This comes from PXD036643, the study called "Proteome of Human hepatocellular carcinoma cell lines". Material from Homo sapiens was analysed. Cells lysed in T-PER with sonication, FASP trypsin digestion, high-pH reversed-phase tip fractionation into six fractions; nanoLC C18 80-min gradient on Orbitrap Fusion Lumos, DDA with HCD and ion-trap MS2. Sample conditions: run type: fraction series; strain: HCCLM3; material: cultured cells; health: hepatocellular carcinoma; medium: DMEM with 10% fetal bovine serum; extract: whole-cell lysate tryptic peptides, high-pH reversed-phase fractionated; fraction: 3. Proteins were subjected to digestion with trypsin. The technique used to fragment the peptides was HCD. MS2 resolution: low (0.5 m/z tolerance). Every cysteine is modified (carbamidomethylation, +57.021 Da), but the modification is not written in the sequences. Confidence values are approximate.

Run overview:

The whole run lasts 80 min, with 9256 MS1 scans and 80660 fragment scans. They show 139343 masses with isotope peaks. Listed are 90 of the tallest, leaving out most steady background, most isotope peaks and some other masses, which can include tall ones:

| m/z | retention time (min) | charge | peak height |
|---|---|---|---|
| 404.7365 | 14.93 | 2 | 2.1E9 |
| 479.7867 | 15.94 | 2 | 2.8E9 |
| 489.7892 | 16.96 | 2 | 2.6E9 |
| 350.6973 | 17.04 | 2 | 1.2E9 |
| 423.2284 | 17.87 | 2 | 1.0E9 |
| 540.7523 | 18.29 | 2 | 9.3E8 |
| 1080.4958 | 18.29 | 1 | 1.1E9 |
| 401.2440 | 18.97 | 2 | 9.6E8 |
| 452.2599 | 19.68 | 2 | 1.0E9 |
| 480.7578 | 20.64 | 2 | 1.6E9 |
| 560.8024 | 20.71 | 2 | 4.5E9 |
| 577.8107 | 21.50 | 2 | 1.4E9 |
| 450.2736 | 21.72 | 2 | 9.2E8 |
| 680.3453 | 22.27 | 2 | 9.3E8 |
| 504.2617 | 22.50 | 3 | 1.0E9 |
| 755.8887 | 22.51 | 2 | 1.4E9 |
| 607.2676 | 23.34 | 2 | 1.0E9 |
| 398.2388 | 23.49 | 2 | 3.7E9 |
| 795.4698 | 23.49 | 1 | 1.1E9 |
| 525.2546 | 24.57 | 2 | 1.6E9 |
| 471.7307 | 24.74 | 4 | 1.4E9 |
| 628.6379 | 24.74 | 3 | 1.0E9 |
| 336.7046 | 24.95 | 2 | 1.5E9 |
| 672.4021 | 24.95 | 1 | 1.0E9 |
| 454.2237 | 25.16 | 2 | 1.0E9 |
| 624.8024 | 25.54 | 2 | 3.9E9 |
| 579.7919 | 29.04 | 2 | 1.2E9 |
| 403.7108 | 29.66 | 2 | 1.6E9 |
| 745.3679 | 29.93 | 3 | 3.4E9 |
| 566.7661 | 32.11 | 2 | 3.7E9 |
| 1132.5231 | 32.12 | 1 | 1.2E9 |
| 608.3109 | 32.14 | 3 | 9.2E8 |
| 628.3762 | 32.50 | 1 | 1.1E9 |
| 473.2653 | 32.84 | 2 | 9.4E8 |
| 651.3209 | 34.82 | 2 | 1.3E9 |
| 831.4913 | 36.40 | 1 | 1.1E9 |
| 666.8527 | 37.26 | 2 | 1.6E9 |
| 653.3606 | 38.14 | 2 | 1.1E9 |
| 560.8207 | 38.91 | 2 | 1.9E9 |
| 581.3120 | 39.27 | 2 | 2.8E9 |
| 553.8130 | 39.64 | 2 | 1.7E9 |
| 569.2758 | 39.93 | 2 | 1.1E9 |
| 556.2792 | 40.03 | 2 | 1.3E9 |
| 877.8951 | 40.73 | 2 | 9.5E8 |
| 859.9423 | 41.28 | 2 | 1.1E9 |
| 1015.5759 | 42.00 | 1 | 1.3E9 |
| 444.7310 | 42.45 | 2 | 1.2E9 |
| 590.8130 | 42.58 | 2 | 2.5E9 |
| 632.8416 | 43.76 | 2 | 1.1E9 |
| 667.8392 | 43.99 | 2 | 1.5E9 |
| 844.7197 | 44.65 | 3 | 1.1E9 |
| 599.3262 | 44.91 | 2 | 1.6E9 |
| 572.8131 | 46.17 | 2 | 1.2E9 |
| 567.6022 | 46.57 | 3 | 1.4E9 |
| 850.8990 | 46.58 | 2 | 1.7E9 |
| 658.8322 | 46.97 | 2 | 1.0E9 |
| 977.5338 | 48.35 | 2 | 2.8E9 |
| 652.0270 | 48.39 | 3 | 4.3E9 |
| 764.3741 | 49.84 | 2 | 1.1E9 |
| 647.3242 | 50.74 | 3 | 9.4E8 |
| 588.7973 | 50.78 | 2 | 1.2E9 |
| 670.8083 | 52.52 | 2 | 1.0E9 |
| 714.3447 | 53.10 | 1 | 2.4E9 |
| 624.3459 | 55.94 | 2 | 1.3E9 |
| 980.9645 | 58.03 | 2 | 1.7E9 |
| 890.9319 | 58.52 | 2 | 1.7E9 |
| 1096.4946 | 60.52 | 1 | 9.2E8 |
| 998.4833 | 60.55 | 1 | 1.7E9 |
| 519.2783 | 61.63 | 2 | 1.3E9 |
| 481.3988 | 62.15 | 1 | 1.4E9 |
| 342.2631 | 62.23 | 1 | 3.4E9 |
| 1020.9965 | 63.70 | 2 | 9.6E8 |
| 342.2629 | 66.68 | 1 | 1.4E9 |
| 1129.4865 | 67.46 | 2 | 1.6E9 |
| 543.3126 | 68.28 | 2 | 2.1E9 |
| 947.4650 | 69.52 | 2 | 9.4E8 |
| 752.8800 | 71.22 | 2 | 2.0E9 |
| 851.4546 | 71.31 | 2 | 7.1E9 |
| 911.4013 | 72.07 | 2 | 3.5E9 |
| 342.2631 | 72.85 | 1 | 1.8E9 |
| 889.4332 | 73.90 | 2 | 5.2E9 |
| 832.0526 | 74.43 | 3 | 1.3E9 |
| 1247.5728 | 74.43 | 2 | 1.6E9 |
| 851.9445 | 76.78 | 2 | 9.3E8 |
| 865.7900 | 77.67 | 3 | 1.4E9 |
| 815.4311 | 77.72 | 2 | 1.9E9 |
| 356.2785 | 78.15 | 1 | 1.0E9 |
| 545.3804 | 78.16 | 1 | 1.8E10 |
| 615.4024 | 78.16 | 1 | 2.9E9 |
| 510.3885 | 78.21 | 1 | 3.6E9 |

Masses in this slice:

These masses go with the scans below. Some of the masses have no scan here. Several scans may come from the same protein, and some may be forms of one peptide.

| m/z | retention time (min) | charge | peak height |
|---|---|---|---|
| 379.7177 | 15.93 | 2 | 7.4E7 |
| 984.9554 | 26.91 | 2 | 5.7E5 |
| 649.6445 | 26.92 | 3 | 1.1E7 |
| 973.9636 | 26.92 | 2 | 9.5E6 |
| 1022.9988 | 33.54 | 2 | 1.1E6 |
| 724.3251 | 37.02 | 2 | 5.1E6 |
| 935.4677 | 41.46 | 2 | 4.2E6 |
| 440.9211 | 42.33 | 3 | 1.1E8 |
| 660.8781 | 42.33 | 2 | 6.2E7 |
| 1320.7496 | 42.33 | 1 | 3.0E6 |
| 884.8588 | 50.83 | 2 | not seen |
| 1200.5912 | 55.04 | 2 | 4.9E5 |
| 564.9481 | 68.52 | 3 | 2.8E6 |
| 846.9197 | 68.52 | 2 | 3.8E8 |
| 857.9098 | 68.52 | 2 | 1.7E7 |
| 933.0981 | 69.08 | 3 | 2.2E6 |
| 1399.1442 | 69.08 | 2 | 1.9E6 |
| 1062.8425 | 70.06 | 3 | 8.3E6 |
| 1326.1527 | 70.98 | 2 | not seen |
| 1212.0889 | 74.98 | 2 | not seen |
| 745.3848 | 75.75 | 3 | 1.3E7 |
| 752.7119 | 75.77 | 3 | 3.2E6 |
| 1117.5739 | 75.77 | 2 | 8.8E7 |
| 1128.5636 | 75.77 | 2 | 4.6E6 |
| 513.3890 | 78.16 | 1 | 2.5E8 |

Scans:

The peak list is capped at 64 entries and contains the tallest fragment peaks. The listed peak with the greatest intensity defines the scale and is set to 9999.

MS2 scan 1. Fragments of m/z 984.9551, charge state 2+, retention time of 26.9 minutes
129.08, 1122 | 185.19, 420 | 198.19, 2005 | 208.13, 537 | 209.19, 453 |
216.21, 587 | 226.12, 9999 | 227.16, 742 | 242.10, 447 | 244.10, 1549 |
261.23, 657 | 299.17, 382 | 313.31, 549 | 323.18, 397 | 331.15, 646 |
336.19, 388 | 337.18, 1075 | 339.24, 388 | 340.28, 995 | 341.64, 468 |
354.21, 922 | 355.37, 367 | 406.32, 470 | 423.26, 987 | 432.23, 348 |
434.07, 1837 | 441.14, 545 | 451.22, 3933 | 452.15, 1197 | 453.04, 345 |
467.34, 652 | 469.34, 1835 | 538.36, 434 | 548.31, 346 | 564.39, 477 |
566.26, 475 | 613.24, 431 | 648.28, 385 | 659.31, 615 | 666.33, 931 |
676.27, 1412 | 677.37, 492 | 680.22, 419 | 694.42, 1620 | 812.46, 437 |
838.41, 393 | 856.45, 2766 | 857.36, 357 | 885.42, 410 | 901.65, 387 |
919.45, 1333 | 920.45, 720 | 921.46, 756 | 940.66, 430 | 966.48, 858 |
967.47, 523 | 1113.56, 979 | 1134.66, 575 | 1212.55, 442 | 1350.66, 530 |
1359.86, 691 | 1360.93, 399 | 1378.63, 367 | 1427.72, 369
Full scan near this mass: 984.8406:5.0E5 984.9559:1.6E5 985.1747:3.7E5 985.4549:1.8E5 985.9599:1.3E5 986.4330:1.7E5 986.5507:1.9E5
Peak identities:
261.23	y2
613.24	y5
1113.56	y10
1212.55	y11
1427.72	y13
216.21	b2
331.15	b3
856.45	b8
129.08	y1-H2O
244.10	y2-NH3
694.42	y6-H2O
198.19	b2-H2O
313.31	b3-H2O
838.41	b8-H2O
966.48	b10-H2O
885.42	a9
857.36	b8 M+1
Best hit: SKDPNSQVGACIVNSENK and a sodium ion in place of a proton (+21.982 Da), position not fixed by the fragments, uncertain, 40%
From: Deoxycytidylate deaminase (DCTD, P32321), if the peptide is right

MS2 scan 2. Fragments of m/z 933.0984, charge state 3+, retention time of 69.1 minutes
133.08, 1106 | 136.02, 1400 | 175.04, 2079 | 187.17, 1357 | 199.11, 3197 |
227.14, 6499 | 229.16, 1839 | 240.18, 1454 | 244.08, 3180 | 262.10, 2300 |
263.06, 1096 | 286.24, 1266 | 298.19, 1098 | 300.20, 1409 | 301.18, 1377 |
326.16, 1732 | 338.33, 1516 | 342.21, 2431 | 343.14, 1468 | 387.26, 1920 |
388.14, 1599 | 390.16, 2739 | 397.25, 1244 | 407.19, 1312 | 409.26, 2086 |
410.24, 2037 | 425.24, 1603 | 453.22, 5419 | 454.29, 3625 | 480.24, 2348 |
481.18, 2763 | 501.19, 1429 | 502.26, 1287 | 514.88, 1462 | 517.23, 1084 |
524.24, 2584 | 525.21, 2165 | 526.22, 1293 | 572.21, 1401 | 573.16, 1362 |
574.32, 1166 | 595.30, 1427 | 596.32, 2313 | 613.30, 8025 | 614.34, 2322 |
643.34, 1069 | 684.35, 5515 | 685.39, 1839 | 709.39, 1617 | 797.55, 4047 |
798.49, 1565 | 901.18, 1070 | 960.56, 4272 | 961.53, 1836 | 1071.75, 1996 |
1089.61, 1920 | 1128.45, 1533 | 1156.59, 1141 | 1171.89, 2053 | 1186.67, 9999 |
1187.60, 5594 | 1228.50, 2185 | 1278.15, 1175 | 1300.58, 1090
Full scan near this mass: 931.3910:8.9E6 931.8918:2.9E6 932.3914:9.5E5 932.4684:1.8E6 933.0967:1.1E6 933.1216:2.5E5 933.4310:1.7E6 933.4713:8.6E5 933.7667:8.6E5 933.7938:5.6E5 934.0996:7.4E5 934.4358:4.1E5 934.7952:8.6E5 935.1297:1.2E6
Peak identities:
175.04	y1
387.26	y3
613.30	y5
684.35	y6
797.55	y7
960.56	y8
1089.61	y9
1186.67	y10
187.17	b2
286.24	b3
595.30	y5-H2O
596.32	y5-NH3
397.25	b4-H2O
1128.45	b11-H2O
136.02	imm(Y)
614.34	y5 M+1
685.39	y6 M+1
798.49	y7 M+1
961.53	y8 M+1
1187.60	y10 M+1
Best hit: EGVEPEDTTSTFCGTPEYLAPEVLR, probable, 90%
From: Serine/threonine-protein kinase Sgk2 (SGK2, Q9HBY8)

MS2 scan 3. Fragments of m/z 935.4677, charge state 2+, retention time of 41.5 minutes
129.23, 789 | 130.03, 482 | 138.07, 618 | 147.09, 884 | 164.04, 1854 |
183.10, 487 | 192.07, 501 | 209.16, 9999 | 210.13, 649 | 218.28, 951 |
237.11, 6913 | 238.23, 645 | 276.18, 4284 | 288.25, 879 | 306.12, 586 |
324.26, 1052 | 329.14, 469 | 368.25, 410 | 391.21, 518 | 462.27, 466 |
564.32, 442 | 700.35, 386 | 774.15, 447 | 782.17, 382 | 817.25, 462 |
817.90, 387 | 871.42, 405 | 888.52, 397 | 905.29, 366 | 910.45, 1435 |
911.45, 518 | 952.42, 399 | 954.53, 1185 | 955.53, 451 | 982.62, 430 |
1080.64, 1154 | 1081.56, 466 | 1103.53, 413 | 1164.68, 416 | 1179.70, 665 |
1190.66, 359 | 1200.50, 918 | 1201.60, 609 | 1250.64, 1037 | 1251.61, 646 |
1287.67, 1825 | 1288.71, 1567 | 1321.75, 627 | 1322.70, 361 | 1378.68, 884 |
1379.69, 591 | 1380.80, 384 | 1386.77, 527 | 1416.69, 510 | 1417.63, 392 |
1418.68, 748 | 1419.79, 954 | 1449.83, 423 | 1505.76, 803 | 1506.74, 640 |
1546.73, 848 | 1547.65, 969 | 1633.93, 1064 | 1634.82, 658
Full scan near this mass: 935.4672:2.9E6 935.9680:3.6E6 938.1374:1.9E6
Peak identities:
147.09	y1
218.28	y2
462.27	y4
700.35	y6
910.45	y8
1080.64	y10
1179.70	y11
1250.64	y12
1321.75	y13
1378.68	y14
1449.83	y15
1546.73	y16
774.15	y16^2
1633.93	y17
237.11	b2
324.26	b3
129.23	y1-H2O
329.14	y3-H2O
306.12	b3-H2O
1505.76	b16-H2O
209.16	a2
911.45	y8 M+1
1081.56	y10 M+1
1251.61	y12 M+1
1322.70	y13 M+1
1379.69	y14 M+1
1506.74	b16-H2O M+1
1547.65	y16 M+1
Best hit: HVSPAGAAVGIPLSEDEAK with a sodium ion in place of a proton (+21.982 Da) (unlocalised), probable, 90%
From: Bifunctional purine biosynthesis protein ATIC (ATIC, P31939)

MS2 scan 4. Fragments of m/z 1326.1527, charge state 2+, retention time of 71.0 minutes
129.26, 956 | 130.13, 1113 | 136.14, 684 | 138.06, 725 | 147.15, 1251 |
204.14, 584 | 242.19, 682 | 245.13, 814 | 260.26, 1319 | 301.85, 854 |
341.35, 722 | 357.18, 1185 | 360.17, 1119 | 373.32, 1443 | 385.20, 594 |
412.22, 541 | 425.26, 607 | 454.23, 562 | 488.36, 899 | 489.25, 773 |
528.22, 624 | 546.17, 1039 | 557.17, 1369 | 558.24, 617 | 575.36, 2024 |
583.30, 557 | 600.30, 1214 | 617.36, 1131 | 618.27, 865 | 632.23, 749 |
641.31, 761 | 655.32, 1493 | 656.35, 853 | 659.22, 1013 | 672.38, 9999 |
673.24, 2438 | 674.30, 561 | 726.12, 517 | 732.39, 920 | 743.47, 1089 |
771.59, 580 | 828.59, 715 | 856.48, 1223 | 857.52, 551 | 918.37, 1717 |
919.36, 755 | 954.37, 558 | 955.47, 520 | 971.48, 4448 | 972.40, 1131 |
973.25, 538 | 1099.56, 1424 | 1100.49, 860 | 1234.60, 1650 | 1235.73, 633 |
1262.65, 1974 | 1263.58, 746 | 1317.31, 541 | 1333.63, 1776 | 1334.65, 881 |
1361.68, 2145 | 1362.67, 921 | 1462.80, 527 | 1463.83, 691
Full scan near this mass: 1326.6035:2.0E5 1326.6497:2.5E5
Peak identities:
147.15	y1
260.26	y2
373.32	y3
488.36	y4
617.36	y5
732.39	y6
918.37	y8
357.18	b3
672.38	b6
743.47	b7
856.48	b8
971.48	b9
1099.56	b10
1262.65	b11
1361.68	b12
1462.80	b13
130.13	y1-NH3
242.19	y2-H2O
600.30	y5-NH3
655.32	b6-NH3
954.37	b9-NH3
828.59	a8
1234.60	a11
129.26	a1 or y1-H2O
1317.31	parent-H2O^2
136.14	imm(Y)
673.24	b6 M+1
857.52	b8 M+1
919.36	y8 M+1
972.40	b9 M+1
1100.49	b10 M+1
1263.58	b11 M+1
1362.67	b12 M+1
Best hit: RAEISN(deam)AIDQYVTGTIGEDEDLIK, probable, 95%
From: Bifunctional purine biosynthesis protein ATIC (ATIC, P31939)

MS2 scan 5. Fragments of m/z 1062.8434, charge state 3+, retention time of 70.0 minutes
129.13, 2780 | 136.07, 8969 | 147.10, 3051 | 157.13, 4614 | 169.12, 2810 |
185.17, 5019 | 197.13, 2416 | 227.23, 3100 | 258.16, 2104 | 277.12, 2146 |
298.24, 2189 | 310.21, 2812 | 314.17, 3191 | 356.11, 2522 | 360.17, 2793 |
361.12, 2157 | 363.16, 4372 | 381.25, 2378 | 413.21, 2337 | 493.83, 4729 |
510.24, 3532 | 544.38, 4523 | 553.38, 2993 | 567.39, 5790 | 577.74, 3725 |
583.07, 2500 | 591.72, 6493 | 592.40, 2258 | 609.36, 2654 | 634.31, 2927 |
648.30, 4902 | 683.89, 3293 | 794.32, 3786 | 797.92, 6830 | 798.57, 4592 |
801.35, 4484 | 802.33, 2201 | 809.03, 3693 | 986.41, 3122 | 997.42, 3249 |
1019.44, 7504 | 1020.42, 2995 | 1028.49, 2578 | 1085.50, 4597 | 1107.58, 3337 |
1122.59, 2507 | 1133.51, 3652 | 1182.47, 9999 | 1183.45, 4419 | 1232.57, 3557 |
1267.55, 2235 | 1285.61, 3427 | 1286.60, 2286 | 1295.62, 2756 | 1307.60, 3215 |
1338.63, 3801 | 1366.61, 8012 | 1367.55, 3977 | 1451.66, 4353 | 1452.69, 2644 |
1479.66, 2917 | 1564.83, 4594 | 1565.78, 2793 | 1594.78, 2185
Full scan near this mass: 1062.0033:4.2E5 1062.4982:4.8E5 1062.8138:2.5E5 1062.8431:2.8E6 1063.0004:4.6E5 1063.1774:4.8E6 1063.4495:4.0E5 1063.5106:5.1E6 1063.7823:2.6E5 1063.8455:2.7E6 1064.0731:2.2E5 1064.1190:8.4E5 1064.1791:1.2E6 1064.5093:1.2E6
Peak identities:
147.10	y1
363.16	y3
609.36	y5
794.32	y7
1028.49	y9
1085.50	y10
1285.61	y12
1594.78	y15
797.92	y15^2
185.17	b2
314.17	b3
1019.44	b10
1182.47	b11
1295.62	b12
1366.61	b13
1479.66	b14
129.13	y1-H2O
258.16	y2-H2O
157.13	a2
1267.55	y12-H2O or a12
136.07	imm(Y)
1020.42	b10 M+1
1183.45	b11 M+1
1286.60	y12 M+1
1367.55	b13 M+1
Best hit: SPEEGAETPVYLALLPPDAEGPHGQFVSEK with a sodium ion in place of a proton (+21.982 Da); the site is not settled, probable, 90%
From: Carbonyl reductase [NADPH] 1 (CBR1, P16152)

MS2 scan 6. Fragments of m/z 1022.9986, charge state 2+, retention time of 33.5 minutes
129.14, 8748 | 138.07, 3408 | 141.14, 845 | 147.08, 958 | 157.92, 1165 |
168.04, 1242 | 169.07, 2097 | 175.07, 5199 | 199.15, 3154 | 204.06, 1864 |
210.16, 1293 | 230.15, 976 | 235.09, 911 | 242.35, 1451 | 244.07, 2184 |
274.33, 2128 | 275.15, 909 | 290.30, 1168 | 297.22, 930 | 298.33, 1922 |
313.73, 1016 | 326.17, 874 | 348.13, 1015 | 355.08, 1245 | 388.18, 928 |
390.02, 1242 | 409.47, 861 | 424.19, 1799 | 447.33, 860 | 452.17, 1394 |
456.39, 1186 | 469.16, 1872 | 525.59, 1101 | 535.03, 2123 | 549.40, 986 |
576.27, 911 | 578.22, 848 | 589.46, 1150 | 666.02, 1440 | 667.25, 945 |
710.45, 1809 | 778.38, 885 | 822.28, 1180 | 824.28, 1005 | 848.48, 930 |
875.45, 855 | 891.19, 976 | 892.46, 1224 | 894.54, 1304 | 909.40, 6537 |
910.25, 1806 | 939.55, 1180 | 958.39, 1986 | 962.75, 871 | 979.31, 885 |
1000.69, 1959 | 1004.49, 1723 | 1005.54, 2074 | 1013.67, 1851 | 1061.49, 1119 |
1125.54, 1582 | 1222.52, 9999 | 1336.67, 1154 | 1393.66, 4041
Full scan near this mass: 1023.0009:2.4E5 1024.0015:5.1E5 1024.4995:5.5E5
Peak identities:
175.07	y1
290.30	y2
710.45	y6
909.40	y8
1125.54	y10
1222.52	y11
1336.67	y12
1393.66	y13
1004.49	b10-NH3
199.15	a2
910.25	y8 M+1
Best hit: ILKPAEGNPTDQAGFSEDR, secure, 99%
From: Ankyrin repeat and LEM domain-containing protein 2 (ANKLE2, Q86XL3)

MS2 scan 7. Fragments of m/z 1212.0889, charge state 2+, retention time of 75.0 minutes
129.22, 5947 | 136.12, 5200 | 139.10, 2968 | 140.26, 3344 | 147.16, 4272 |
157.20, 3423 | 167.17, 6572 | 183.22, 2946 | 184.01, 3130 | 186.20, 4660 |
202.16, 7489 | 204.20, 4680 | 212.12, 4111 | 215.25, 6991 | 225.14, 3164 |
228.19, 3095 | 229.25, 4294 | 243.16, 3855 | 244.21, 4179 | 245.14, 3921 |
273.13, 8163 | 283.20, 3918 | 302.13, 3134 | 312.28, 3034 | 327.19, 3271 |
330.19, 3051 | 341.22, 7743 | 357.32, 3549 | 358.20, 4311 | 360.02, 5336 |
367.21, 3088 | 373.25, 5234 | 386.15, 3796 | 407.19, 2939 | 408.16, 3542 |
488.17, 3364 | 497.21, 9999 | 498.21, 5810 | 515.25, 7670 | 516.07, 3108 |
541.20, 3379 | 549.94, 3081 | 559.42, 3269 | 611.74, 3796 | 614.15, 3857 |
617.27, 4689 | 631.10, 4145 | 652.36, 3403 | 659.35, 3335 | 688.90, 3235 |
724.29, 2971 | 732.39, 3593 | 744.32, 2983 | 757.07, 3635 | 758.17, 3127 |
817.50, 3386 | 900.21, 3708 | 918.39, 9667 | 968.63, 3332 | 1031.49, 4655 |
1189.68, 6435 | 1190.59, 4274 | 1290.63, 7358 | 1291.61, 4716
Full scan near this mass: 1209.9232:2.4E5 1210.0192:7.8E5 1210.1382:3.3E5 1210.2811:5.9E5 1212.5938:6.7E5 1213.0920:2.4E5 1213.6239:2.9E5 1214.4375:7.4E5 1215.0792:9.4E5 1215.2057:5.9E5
Compared with scan 4, the neutral mass is about 228.13 Da lighter. Recurring here: that scan's y1, y3, y4, y5, y6 and y8. Moved by the same mass: that scan's b7 to 515.25 (b5 here).
Peak identities:
147.16	y1
373.25	y3
488.17	y4
617.27	y5
732.39	y6
918.39	y8
1031.49	y9
1189.68	y11
1290.63	y12
243.16	b2
330.19	b3
515.25	b5
225.14	b2-H2O
497.21	b5-H2O
302.13	a3
136.12	imm(Y)
516.07	b5 M+1
1190.59	y11 M+1
Best hit: EISNAIDQYVTGTIGEDEDLIK, secure, 99%
From: Bifunctional purine biosynthesis protein ATIC (ATIC, P31939)

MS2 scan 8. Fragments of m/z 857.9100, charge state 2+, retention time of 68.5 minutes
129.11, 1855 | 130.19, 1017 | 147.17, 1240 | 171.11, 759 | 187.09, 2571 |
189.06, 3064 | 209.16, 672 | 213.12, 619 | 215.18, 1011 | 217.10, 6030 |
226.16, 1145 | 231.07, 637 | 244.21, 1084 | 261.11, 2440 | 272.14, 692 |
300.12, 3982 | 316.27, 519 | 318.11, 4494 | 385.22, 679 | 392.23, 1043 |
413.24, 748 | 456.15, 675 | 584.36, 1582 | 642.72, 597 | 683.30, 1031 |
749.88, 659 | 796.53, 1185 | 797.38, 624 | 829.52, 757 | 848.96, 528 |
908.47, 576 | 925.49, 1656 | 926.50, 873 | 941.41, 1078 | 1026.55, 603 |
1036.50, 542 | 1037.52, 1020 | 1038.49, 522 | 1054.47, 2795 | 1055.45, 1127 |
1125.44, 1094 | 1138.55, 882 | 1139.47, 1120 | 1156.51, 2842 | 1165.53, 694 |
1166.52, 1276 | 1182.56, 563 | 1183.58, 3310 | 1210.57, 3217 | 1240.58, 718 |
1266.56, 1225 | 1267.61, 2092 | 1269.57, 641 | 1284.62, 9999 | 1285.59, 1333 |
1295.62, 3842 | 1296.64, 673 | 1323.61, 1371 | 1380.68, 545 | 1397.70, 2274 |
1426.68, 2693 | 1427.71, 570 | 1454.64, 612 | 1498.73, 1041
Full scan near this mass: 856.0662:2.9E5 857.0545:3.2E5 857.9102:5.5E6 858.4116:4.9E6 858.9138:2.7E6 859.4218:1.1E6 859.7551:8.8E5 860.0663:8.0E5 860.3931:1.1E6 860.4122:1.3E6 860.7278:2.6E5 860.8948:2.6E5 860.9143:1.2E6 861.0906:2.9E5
Peak identities: no assignments
Best hit: no confident match

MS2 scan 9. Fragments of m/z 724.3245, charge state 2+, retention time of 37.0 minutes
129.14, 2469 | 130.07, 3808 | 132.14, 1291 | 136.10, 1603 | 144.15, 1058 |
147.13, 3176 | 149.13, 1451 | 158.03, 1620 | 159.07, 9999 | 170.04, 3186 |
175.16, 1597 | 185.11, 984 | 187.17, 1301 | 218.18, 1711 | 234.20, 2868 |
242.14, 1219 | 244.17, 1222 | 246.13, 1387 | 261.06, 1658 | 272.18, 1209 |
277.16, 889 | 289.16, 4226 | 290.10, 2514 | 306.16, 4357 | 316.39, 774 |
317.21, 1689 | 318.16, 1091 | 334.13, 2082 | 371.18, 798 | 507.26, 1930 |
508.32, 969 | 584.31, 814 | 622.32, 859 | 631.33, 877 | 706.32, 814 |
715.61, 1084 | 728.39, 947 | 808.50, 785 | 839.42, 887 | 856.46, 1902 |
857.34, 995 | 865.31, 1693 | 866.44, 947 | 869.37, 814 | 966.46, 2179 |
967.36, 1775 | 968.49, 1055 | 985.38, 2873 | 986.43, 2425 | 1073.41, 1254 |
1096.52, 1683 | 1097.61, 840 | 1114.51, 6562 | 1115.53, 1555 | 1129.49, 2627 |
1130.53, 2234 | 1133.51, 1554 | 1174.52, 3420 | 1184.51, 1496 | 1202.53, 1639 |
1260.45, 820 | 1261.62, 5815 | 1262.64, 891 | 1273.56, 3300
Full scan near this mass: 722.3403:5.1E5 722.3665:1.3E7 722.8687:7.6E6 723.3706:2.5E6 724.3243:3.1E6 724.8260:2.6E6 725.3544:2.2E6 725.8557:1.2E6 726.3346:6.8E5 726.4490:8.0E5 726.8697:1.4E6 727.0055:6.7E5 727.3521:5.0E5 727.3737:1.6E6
Peak identities: no assignments
Best hit: none found

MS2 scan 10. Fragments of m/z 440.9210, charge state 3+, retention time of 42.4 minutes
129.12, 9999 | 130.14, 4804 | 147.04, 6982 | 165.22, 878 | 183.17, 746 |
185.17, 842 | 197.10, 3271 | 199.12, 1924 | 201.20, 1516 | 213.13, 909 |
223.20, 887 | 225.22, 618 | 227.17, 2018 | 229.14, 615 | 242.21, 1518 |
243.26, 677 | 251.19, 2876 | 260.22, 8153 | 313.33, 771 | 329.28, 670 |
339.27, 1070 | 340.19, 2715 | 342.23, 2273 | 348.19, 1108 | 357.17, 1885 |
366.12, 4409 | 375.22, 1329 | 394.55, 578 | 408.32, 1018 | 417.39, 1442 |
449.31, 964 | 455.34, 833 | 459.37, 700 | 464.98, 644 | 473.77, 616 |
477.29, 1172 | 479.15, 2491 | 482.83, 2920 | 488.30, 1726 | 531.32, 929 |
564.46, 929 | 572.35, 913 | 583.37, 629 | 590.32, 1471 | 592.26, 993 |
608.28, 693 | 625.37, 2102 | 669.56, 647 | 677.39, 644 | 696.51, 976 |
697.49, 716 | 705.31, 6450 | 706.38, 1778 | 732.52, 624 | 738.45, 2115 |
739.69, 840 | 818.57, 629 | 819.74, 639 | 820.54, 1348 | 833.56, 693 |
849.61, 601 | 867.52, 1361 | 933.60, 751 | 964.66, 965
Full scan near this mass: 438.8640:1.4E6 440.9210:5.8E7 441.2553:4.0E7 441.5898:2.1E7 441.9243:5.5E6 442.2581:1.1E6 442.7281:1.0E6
Peak identities:
147.04	y1
260.22	y2
375.22	y3
488.30	y4
625.37	y5
313.33	y5^2
738.45	y6
867.52	y7
964.66	y8
482.83	y8^2
242.21	b2
357.17	b3
583.37	b5
696.51	b6
833.56	b7
417.39	b7^2
129.12	y1-H2O
225.22	b2-NH3
339.27	b3-H2O
408.32	b7-H2O^2
329.28	a3
531.32	b9^2 or y9-H2O^2
Best hit: KLDPELHLDIK, secure, 99%
From: Interleukin enhancer-binding factor 2 (ILF2, Q12905)

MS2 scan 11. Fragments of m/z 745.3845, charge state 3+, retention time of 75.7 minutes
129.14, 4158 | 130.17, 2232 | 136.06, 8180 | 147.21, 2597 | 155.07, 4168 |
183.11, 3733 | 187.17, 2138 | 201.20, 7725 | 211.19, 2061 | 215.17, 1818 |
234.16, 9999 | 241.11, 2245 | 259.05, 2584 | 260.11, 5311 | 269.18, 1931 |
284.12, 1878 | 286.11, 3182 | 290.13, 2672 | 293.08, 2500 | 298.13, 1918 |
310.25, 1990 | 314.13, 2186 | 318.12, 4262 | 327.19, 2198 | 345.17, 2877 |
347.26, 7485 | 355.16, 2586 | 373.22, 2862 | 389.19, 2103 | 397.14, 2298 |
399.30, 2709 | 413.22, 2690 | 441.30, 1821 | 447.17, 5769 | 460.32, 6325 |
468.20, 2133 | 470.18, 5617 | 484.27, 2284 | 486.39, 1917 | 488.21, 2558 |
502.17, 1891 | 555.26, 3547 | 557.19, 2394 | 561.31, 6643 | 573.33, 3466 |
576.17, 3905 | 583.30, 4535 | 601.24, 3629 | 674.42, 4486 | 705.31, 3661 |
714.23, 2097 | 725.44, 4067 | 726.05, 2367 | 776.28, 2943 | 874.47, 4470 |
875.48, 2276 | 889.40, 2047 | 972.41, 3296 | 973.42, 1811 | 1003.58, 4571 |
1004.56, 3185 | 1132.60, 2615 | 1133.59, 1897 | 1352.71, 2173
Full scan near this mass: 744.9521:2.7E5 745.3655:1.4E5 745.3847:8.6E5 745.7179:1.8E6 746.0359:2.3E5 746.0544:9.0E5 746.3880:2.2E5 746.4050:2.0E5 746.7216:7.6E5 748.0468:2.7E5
Peak identities:
147.21	y1
234.16	y2
347.26	y3
460.32	y4
561.31	y5
674.42	y6
373.22	y7^2
874.47	y8
1003.58	y9
1132.60	y10
1352.71	y12
725.44	y13^2
488.21	b5
601.24	b6
714.23	b7
129.14	y1-H2O
211.19	b2-H2O
298.13	b3-H2O
413.22	b4-H2O
583.30	b6-H2O
201.20	a2
470.18	b10^2 or b5-H2O
136.06	imm(Y)
875.48	y8 M+1
1004.56	y9 M+1
1133.59	y10 M+1
Best hit: EVSDGIIAPGYEEEALTILSK, secure, 99%
From: Bifunctional purine biosynthesis protein ATIC (ATIC, P31939)

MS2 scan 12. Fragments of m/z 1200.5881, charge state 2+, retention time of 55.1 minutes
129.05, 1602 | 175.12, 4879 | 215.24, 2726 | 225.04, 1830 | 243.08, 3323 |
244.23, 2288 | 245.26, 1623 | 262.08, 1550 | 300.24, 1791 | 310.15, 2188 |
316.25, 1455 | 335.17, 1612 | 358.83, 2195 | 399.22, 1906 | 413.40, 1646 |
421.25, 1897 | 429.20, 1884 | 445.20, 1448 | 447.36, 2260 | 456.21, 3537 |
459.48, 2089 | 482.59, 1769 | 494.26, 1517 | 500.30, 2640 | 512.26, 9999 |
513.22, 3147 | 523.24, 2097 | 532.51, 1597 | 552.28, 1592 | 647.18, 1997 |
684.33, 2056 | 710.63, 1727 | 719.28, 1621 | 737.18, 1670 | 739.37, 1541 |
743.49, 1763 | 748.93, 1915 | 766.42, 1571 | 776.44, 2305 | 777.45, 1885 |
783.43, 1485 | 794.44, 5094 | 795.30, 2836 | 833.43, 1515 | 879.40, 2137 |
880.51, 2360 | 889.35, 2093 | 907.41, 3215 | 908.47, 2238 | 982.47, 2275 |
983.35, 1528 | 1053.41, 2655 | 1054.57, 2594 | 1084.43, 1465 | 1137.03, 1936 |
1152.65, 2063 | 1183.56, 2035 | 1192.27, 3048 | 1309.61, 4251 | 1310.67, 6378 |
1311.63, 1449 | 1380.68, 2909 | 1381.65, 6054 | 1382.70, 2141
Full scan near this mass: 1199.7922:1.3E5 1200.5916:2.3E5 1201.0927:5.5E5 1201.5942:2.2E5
Peak identities:
175.12	y1
262.08	y2
512.26	y4
684.33	y6
783.43	y7
982.47	y9
1053.41	y10
1309.61	y13
1380.68	y14
243.08	b2
794.44	b7
907.41	b8
494.26	y4-H2O
225.04	b2-H2O
719.28	b6-H2O
776.44	b7-H2O
889.35	b8-H2O
215.24	a2
766.42	a7
879.40	a8
513.22	y4 M+1
795.30	b7 M+1
908.47	b8 M+1
983.35	y9 M+1
Best hit: ELLEDHGLLAGAQAAQVGDSYSR, secure, 99%
From: Probable ATP-dependent RNA helicase DHX34 (DHX34, Q14147)

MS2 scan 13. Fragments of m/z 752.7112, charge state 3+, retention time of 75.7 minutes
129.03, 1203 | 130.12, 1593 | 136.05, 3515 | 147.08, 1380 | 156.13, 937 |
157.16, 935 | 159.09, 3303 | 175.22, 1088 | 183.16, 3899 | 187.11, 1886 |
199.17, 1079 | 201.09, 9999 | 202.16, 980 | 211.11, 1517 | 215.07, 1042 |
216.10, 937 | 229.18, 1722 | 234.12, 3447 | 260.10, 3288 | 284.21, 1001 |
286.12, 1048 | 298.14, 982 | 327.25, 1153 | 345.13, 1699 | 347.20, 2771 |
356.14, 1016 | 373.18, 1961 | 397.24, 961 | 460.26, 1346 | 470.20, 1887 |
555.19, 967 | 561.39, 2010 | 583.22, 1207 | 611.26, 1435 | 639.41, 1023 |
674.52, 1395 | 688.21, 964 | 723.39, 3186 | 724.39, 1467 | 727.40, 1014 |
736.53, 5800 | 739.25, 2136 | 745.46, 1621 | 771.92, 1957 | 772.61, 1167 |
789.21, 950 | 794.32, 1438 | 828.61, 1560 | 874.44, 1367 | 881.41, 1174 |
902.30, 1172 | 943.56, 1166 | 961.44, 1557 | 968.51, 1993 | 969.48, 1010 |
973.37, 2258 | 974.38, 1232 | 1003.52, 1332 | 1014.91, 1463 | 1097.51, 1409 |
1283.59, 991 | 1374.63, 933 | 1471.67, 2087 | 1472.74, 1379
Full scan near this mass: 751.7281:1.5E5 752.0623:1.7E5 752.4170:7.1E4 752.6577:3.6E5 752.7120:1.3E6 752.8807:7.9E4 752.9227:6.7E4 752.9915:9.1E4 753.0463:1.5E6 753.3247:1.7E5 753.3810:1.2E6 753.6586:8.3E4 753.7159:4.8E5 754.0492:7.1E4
Peak identities: no assignments
Best hit: none found

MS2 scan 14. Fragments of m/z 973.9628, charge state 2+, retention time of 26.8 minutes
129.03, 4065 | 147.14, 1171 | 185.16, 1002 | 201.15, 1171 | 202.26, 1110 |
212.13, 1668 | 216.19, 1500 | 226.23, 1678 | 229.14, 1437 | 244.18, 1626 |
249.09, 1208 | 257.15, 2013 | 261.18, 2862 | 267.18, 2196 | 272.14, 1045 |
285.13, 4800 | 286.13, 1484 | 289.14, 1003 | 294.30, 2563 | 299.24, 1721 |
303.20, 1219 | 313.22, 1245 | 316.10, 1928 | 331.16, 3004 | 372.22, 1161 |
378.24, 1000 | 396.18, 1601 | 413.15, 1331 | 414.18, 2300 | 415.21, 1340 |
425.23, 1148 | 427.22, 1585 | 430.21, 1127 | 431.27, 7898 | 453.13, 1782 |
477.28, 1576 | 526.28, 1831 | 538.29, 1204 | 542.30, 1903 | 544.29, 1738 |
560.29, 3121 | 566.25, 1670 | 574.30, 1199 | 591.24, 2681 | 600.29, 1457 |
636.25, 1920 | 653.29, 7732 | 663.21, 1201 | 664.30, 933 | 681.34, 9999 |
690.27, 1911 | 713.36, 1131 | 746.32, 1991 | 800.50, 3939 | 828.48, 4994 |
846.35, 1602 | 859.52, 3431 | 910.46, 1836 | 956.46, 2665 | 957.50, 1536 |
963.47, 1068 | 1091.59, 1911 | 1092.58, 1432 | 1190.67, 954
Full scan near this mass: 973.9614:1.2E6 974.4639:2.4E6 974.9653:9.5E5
Peak identities:
147.14	y1
261.18	y2
477.28	y4
591.24	y5
690.27	y6
963.47	y8
1091.59	y10
1190.67	y11
216.19	b2
331.16	b3
542.30	b5
129.03	y1-H2O
244.18	y2-NH3
372.22	y3-H2O
574.30	y5-NH3
313.22	b3-H2O
303.20	a3
828.48	a8
956.46	a10
1092.58	y10 M+1
Best hit: SKDPNSQVGACIVNSENK, secure, 99%
From: Deoxycytidylate deaminase (DCTD, P32321)

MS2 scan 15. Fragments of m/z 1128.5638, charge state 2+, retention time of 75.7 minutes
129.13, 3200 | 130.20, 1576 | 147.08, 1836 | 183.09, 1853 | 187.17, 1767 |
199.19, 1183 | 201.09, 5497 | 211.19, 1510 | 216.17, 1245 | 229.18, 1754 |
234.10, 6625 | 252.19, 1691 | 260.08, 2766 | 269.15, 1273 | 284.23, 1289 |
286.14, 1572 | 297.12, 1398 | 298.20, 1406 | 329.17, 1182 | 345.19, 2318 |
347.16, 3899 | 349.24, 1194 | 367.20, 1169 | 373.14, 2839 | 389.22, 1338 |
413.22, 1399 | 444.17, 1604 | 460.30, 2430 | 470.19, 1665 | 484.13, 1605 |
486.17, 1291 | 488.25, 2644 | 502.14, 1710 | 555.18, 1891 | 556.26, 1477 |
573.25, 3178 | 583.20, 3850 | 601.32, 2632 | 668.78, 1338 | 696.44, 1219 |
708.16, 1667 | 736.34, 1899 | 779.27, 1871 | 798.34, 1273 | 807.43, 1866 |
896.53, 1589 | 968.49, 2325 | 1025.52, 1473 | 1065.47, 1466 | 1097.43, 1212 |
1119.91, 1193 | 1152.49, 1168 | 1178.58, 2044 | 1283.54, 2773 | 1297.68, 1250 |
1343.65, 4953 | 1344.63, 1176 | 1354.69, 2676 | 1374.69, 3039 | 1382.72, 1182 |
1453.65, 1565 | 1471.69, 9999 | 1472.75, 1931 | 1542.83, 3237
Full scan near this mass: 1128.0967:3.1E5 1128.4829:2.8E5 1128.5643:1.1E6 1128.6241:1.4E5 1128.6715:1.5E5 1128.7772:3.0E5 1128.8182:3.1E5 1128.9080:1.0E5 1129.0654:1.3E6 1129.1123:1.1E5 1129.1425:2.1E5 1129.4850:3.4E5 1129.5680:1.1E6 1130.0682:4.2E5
Against scan 11, the neutral mass is about 21.98 Da heavier. Recurring here: that scan's b5, b6, y1, y2, y3 and y4. Moved by the same mass, divided by the ion's charge: that scan's y8 to 896.53, y9 to 1025.52, y12 to 1374.69, y13^2 to 736.34.
Peak identities:
147.08	y1
234.10	y2
347.16	y3
460.30	y4
896.53	y8
1025.52	y9
1374.69	y12
1471.69	y13
736.34	y13^2
1542.83	y14
229.18	b2
488.25	b5
601.32	b6
129.13	y1-H2O
216.17	y2-H2O
211.19	b2-H2O
298.20	b3-H2O
413.22	b4-H2O
470.19	b5-H2O
583.20	b6-H2O
696.44	b7-H2O
201.09	a2
573.25	a6
1472.75	y13 M+1
Best hit: EVSDGIIAPGYEEEALTILSK + a sodium ion in place of a proton (+21.982 Da) (site open), probable, 90%
From: Bifunctional purine biosynthesis protein ATIC (ATIC, P31939)

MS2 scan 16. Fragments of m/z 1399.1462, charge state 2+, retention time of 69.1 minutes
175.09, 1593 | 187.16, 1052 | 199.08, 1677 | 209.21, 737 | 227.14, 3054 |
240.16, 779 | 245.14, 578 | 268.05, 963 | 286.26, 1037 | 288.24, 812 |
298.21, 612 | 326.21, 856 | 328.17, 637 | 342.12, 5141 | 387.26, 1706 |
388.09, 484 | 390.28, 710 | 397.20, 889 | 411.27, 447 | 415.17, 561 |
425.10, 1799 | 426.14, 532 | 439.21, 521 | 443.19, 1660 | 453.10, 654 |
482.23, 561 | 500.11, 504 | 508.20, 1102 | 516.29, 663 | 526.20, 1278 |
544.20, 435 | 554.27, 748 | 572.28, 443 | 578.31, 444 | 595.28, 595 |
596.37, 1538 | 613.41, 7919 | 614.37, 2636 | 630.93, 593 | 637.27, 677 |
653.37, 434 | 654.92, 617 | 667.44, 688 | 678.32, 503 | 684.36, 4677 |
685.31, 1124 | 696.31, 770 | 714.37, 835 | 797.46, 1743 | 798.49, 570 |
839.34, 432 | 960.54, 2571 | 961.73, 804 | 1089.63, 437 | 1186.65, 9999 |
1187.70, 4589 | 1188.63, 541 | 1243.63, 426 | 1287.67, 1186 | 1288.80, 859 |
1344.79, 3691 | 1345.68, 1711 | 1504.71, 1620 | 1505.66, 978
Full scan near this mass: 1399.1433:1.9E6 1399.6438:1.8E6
Same neutral mass as scan 2, at another charge and at about the same time. The peaks in common include scan 2's y1, y3, y5, y6, y7, y8, y9 and y10.
Peak identities:
175.09	y1
288.24	y2
387.26	y3
516.29	y4
613.41	y5
684.36	y6
797.46	y7
960.54	y8
1089.63	y9
1186.65	y10
1287.67	y11
1344.79	y12
1504.71	y13
187.16	b2
286.26	b3
415.17	b4
595.28	y5-H2O
596.37	y5-NH3
667.44	y6-NH3
268.05	b3-H2O
397.20	b4-H2O
839.34	b8-H2O
388.09	y3 M+1
614.37	y5 M+1
685.31	y6 M+1
798.49	y7 M+1
961.73	y8 M+1
1187.70	y10 M+1
1288.80	y11 M+1
1345.68	y12 M+1
1505.66	y13 M+1
Best hit: EGVEPEDTTSTFCGTPEYLAPEVLR, secure, 98%
From: Serine/threonine-protein kinase Sgk2 (SGK2, Q9HBY8)

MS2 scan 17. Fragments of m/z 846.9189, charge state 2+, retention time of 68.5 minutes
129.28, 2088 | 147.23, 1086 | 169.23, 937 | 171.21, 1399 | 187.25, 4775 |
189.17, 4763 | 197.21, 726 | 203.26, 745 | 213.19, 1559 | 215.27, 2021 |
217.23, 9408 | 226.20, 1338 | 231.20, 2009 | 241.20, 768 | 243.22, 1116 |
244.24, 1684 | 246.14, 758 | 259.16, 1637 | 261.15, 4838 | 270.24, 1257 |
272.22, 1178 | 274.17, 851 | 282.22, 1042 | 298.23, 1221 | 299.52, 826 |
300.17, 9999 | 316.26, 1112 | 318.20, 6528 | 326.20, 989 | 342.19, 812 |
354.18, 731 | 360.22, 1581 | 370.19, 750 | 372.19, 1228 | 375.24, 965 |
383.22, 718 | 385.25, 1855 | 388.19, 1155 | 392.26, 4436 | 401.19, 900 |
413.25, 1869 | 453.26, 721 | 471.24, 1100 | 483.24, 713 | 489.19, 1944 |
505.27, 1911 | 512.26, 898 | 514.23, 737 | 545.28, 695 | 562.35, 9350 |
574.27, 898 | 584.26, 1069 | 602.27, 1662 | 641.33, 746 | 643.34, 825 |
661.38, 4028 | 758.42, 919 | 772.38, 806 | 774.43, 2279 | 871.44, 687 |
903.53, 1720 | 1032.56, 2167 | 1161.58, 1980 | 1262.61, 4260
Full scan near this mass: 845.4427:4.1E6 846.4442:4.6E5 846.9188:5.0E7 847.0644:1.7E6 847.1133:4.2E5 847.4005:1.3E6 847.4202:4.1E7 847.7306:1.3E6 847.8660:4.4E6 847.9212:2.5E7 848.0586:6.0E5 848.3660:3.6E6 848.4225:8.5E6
Peak identities:
147.23	y1
261.15	y2
392.26	y3
505.27	y4
562.35	y5
661.38	y6
774.43	y7
903.53	y8
1032.56	y9
1161.58	y10
1262.61	y11
217.23	b2
318.20	b3
243.22	y2-H2O
375.24	y3-NH3
545.28	y5-NH3
300.17	b3-H2O
413.25	b4-H2O
514.23	b5-H2O
772.38	b7-H2O
189.17	a2
643.34	b6-H2O or y6-H2O
Best hit: SETITEEELVGLMNK, secure, 99%
From: Carbonyl reductase [NADPH] 1 (CBR1, P16152)

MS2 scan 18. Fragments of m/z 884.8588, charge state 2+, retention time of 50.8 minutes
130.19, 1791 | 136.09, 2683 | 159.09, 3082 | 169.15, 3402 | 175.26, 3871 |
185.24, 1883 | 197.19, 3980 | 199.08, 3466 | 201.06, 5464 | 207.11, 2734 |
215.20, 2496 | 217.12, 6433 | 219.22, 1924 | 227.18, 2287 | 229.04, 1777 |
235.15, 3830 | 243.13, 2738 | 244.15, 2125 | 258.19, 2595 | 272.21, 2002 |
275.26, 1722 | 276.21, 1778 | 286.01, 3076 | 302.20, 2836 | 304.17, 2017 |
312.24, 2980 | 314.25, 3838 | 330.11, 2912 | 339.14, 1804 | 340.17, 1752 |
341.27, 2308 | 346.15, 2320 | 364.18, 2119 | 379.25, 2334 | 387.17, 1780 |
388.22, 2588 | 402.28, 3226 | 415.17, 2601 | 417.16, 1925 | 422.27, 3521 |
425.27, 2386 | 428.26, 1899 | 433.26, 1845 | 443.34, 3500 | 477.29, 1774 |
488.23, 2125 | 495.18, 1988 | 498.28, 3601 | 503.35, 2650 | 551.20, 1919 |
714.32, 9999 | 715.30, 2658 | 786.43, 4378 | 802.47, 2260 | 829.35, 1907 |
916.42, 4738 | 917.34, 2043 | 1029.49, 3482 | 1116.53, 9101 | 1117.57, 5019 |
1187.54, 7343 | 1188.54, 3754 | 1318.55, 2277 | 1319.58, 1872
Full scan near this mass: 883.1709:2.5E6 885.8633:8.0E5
Peak identities:
175.26	y1
422.27	y3
551.20	y4
714.32	y5
829.35	y6
916.42	y7
1029.49	y8
1116.53	y9
1187.54	y10
1318.55	y11
235.15	b2
364.18	b3
217.12	b2-H2O
346.15	b3-H2O
433.26	b4-H2O
207.11	a2
136.09	imm(Y)
715.30	y5 M+1
917.34	y7 M+1
1117.57	y9 M+1
1188.54	y10 M+1
1319.58	y11 M+1
Best hit: FSESMASLSDYECSR, secure, 99%
From: T-complex protein 11-like protein 2 (TCP11L2, Q8N4U5)

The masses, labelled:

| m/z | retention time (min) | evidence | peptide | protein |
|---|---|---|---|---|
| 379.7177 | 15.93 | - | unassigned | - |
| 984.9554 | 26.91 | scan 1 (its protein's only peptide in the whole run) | SKDPNSQVGACIVNSENK with a sodium ion in place of a proton (+21.982 Da); the site is not settled (only a guess) | DCTD, if the peptide is right (rests on one peptide) |
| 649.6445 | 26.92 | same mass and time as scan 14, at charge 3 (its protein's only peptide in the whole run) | SKDPNSQVGACIVNSENK | DCTD (rests on one peptide) |
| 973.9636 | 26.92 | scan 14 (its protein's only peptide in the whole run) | SKDPNSQVGACIVNSENK | DCTD (rests on one peptide) |
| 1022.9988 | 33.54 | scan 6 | ILKPAEGNPTDQAGFSEDR | ANKLE2 |
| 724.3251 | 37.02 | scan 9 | unassigned | - |
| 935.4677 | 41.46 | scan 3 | HVSPAGAAVGIPLSEDEAK, carrying a sodium ion in place of a proton (+21.982 Da) at an undetermined site | ATIC |
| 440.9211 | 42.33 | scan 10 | KLDPELHLDIK | ILF2 |
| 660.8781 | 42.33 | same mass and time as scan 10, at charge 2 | KLDPELHLDIK | ILF2 |
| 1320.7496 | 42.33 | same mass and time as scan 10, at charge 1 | KLDPELHLDIK | ILF2 |
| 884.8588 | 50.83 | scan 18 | FSESMASLSDYECSR | TCP11L2 |
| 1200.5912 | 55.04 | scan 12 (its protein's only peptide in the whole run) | ELLEDHGLLAGAQAAQVGDSYSR | DHX34 (rests on one peptide) |
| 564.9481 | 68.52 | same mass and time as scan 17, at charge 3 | SETITEEELVGLMNK | CBR1 |
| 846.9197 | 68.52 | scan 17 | SETITEEELVGLMNK | CBR1 |
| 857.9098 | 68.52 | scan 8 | unassigned | - |
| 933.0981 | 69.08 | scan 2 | EGVEPEDTTSTFCGTPEYLAPEVLR | SGK2 |
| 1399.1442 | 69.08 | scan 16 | EGVEPEDTTSTFCGTPEYLAPEVLR | SGK2 |
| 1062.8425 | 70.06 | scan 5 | SPEEGAETPVYLALLPPDAEGPHGQFVSEK, carrying a sodium ion in place of a proton (+21.982 Da) at an undetermined site | CBR1 |
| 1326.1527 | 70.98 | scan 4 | RAEISN(deam)AIDQYVTGTIGEDEDLIK | ATIC |
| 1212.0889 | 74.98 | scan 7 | EISNAIDQYVTGTIGEDEDLIK | ATIC |
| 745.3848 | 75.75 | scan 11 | EVSDGIIAPGYEEEALTILSK | ATIC |
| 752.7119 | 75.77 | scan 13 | unassigned | - |
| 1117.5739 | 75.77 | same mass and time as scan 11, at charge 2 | EVSDGIIAPGYEEEALTILSK | ATIC |
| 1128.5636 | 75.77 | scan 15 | EVSDGIIAPGYEEEALTILSK and a sodium ion in place of a proton (+21.982 Da), position not fixed by the fragments | ATIC |
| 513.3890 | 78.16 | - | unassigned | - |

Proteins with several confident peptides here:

- Scans 3, 4, 7, 11 and 15: 4 peptides of Bifunctional purine biosynthesis protein ATIC (ATIC, P31939). These scans cover residues 267-285, 336-356 and 484-507 of its 592 residues.
- Scans 5 and 17: 2 peptides of Carbonyl reductase [NADPH] 1 (CBR1, P16152). These scans cover residues 160-174 and 243-272 of its 277 residues.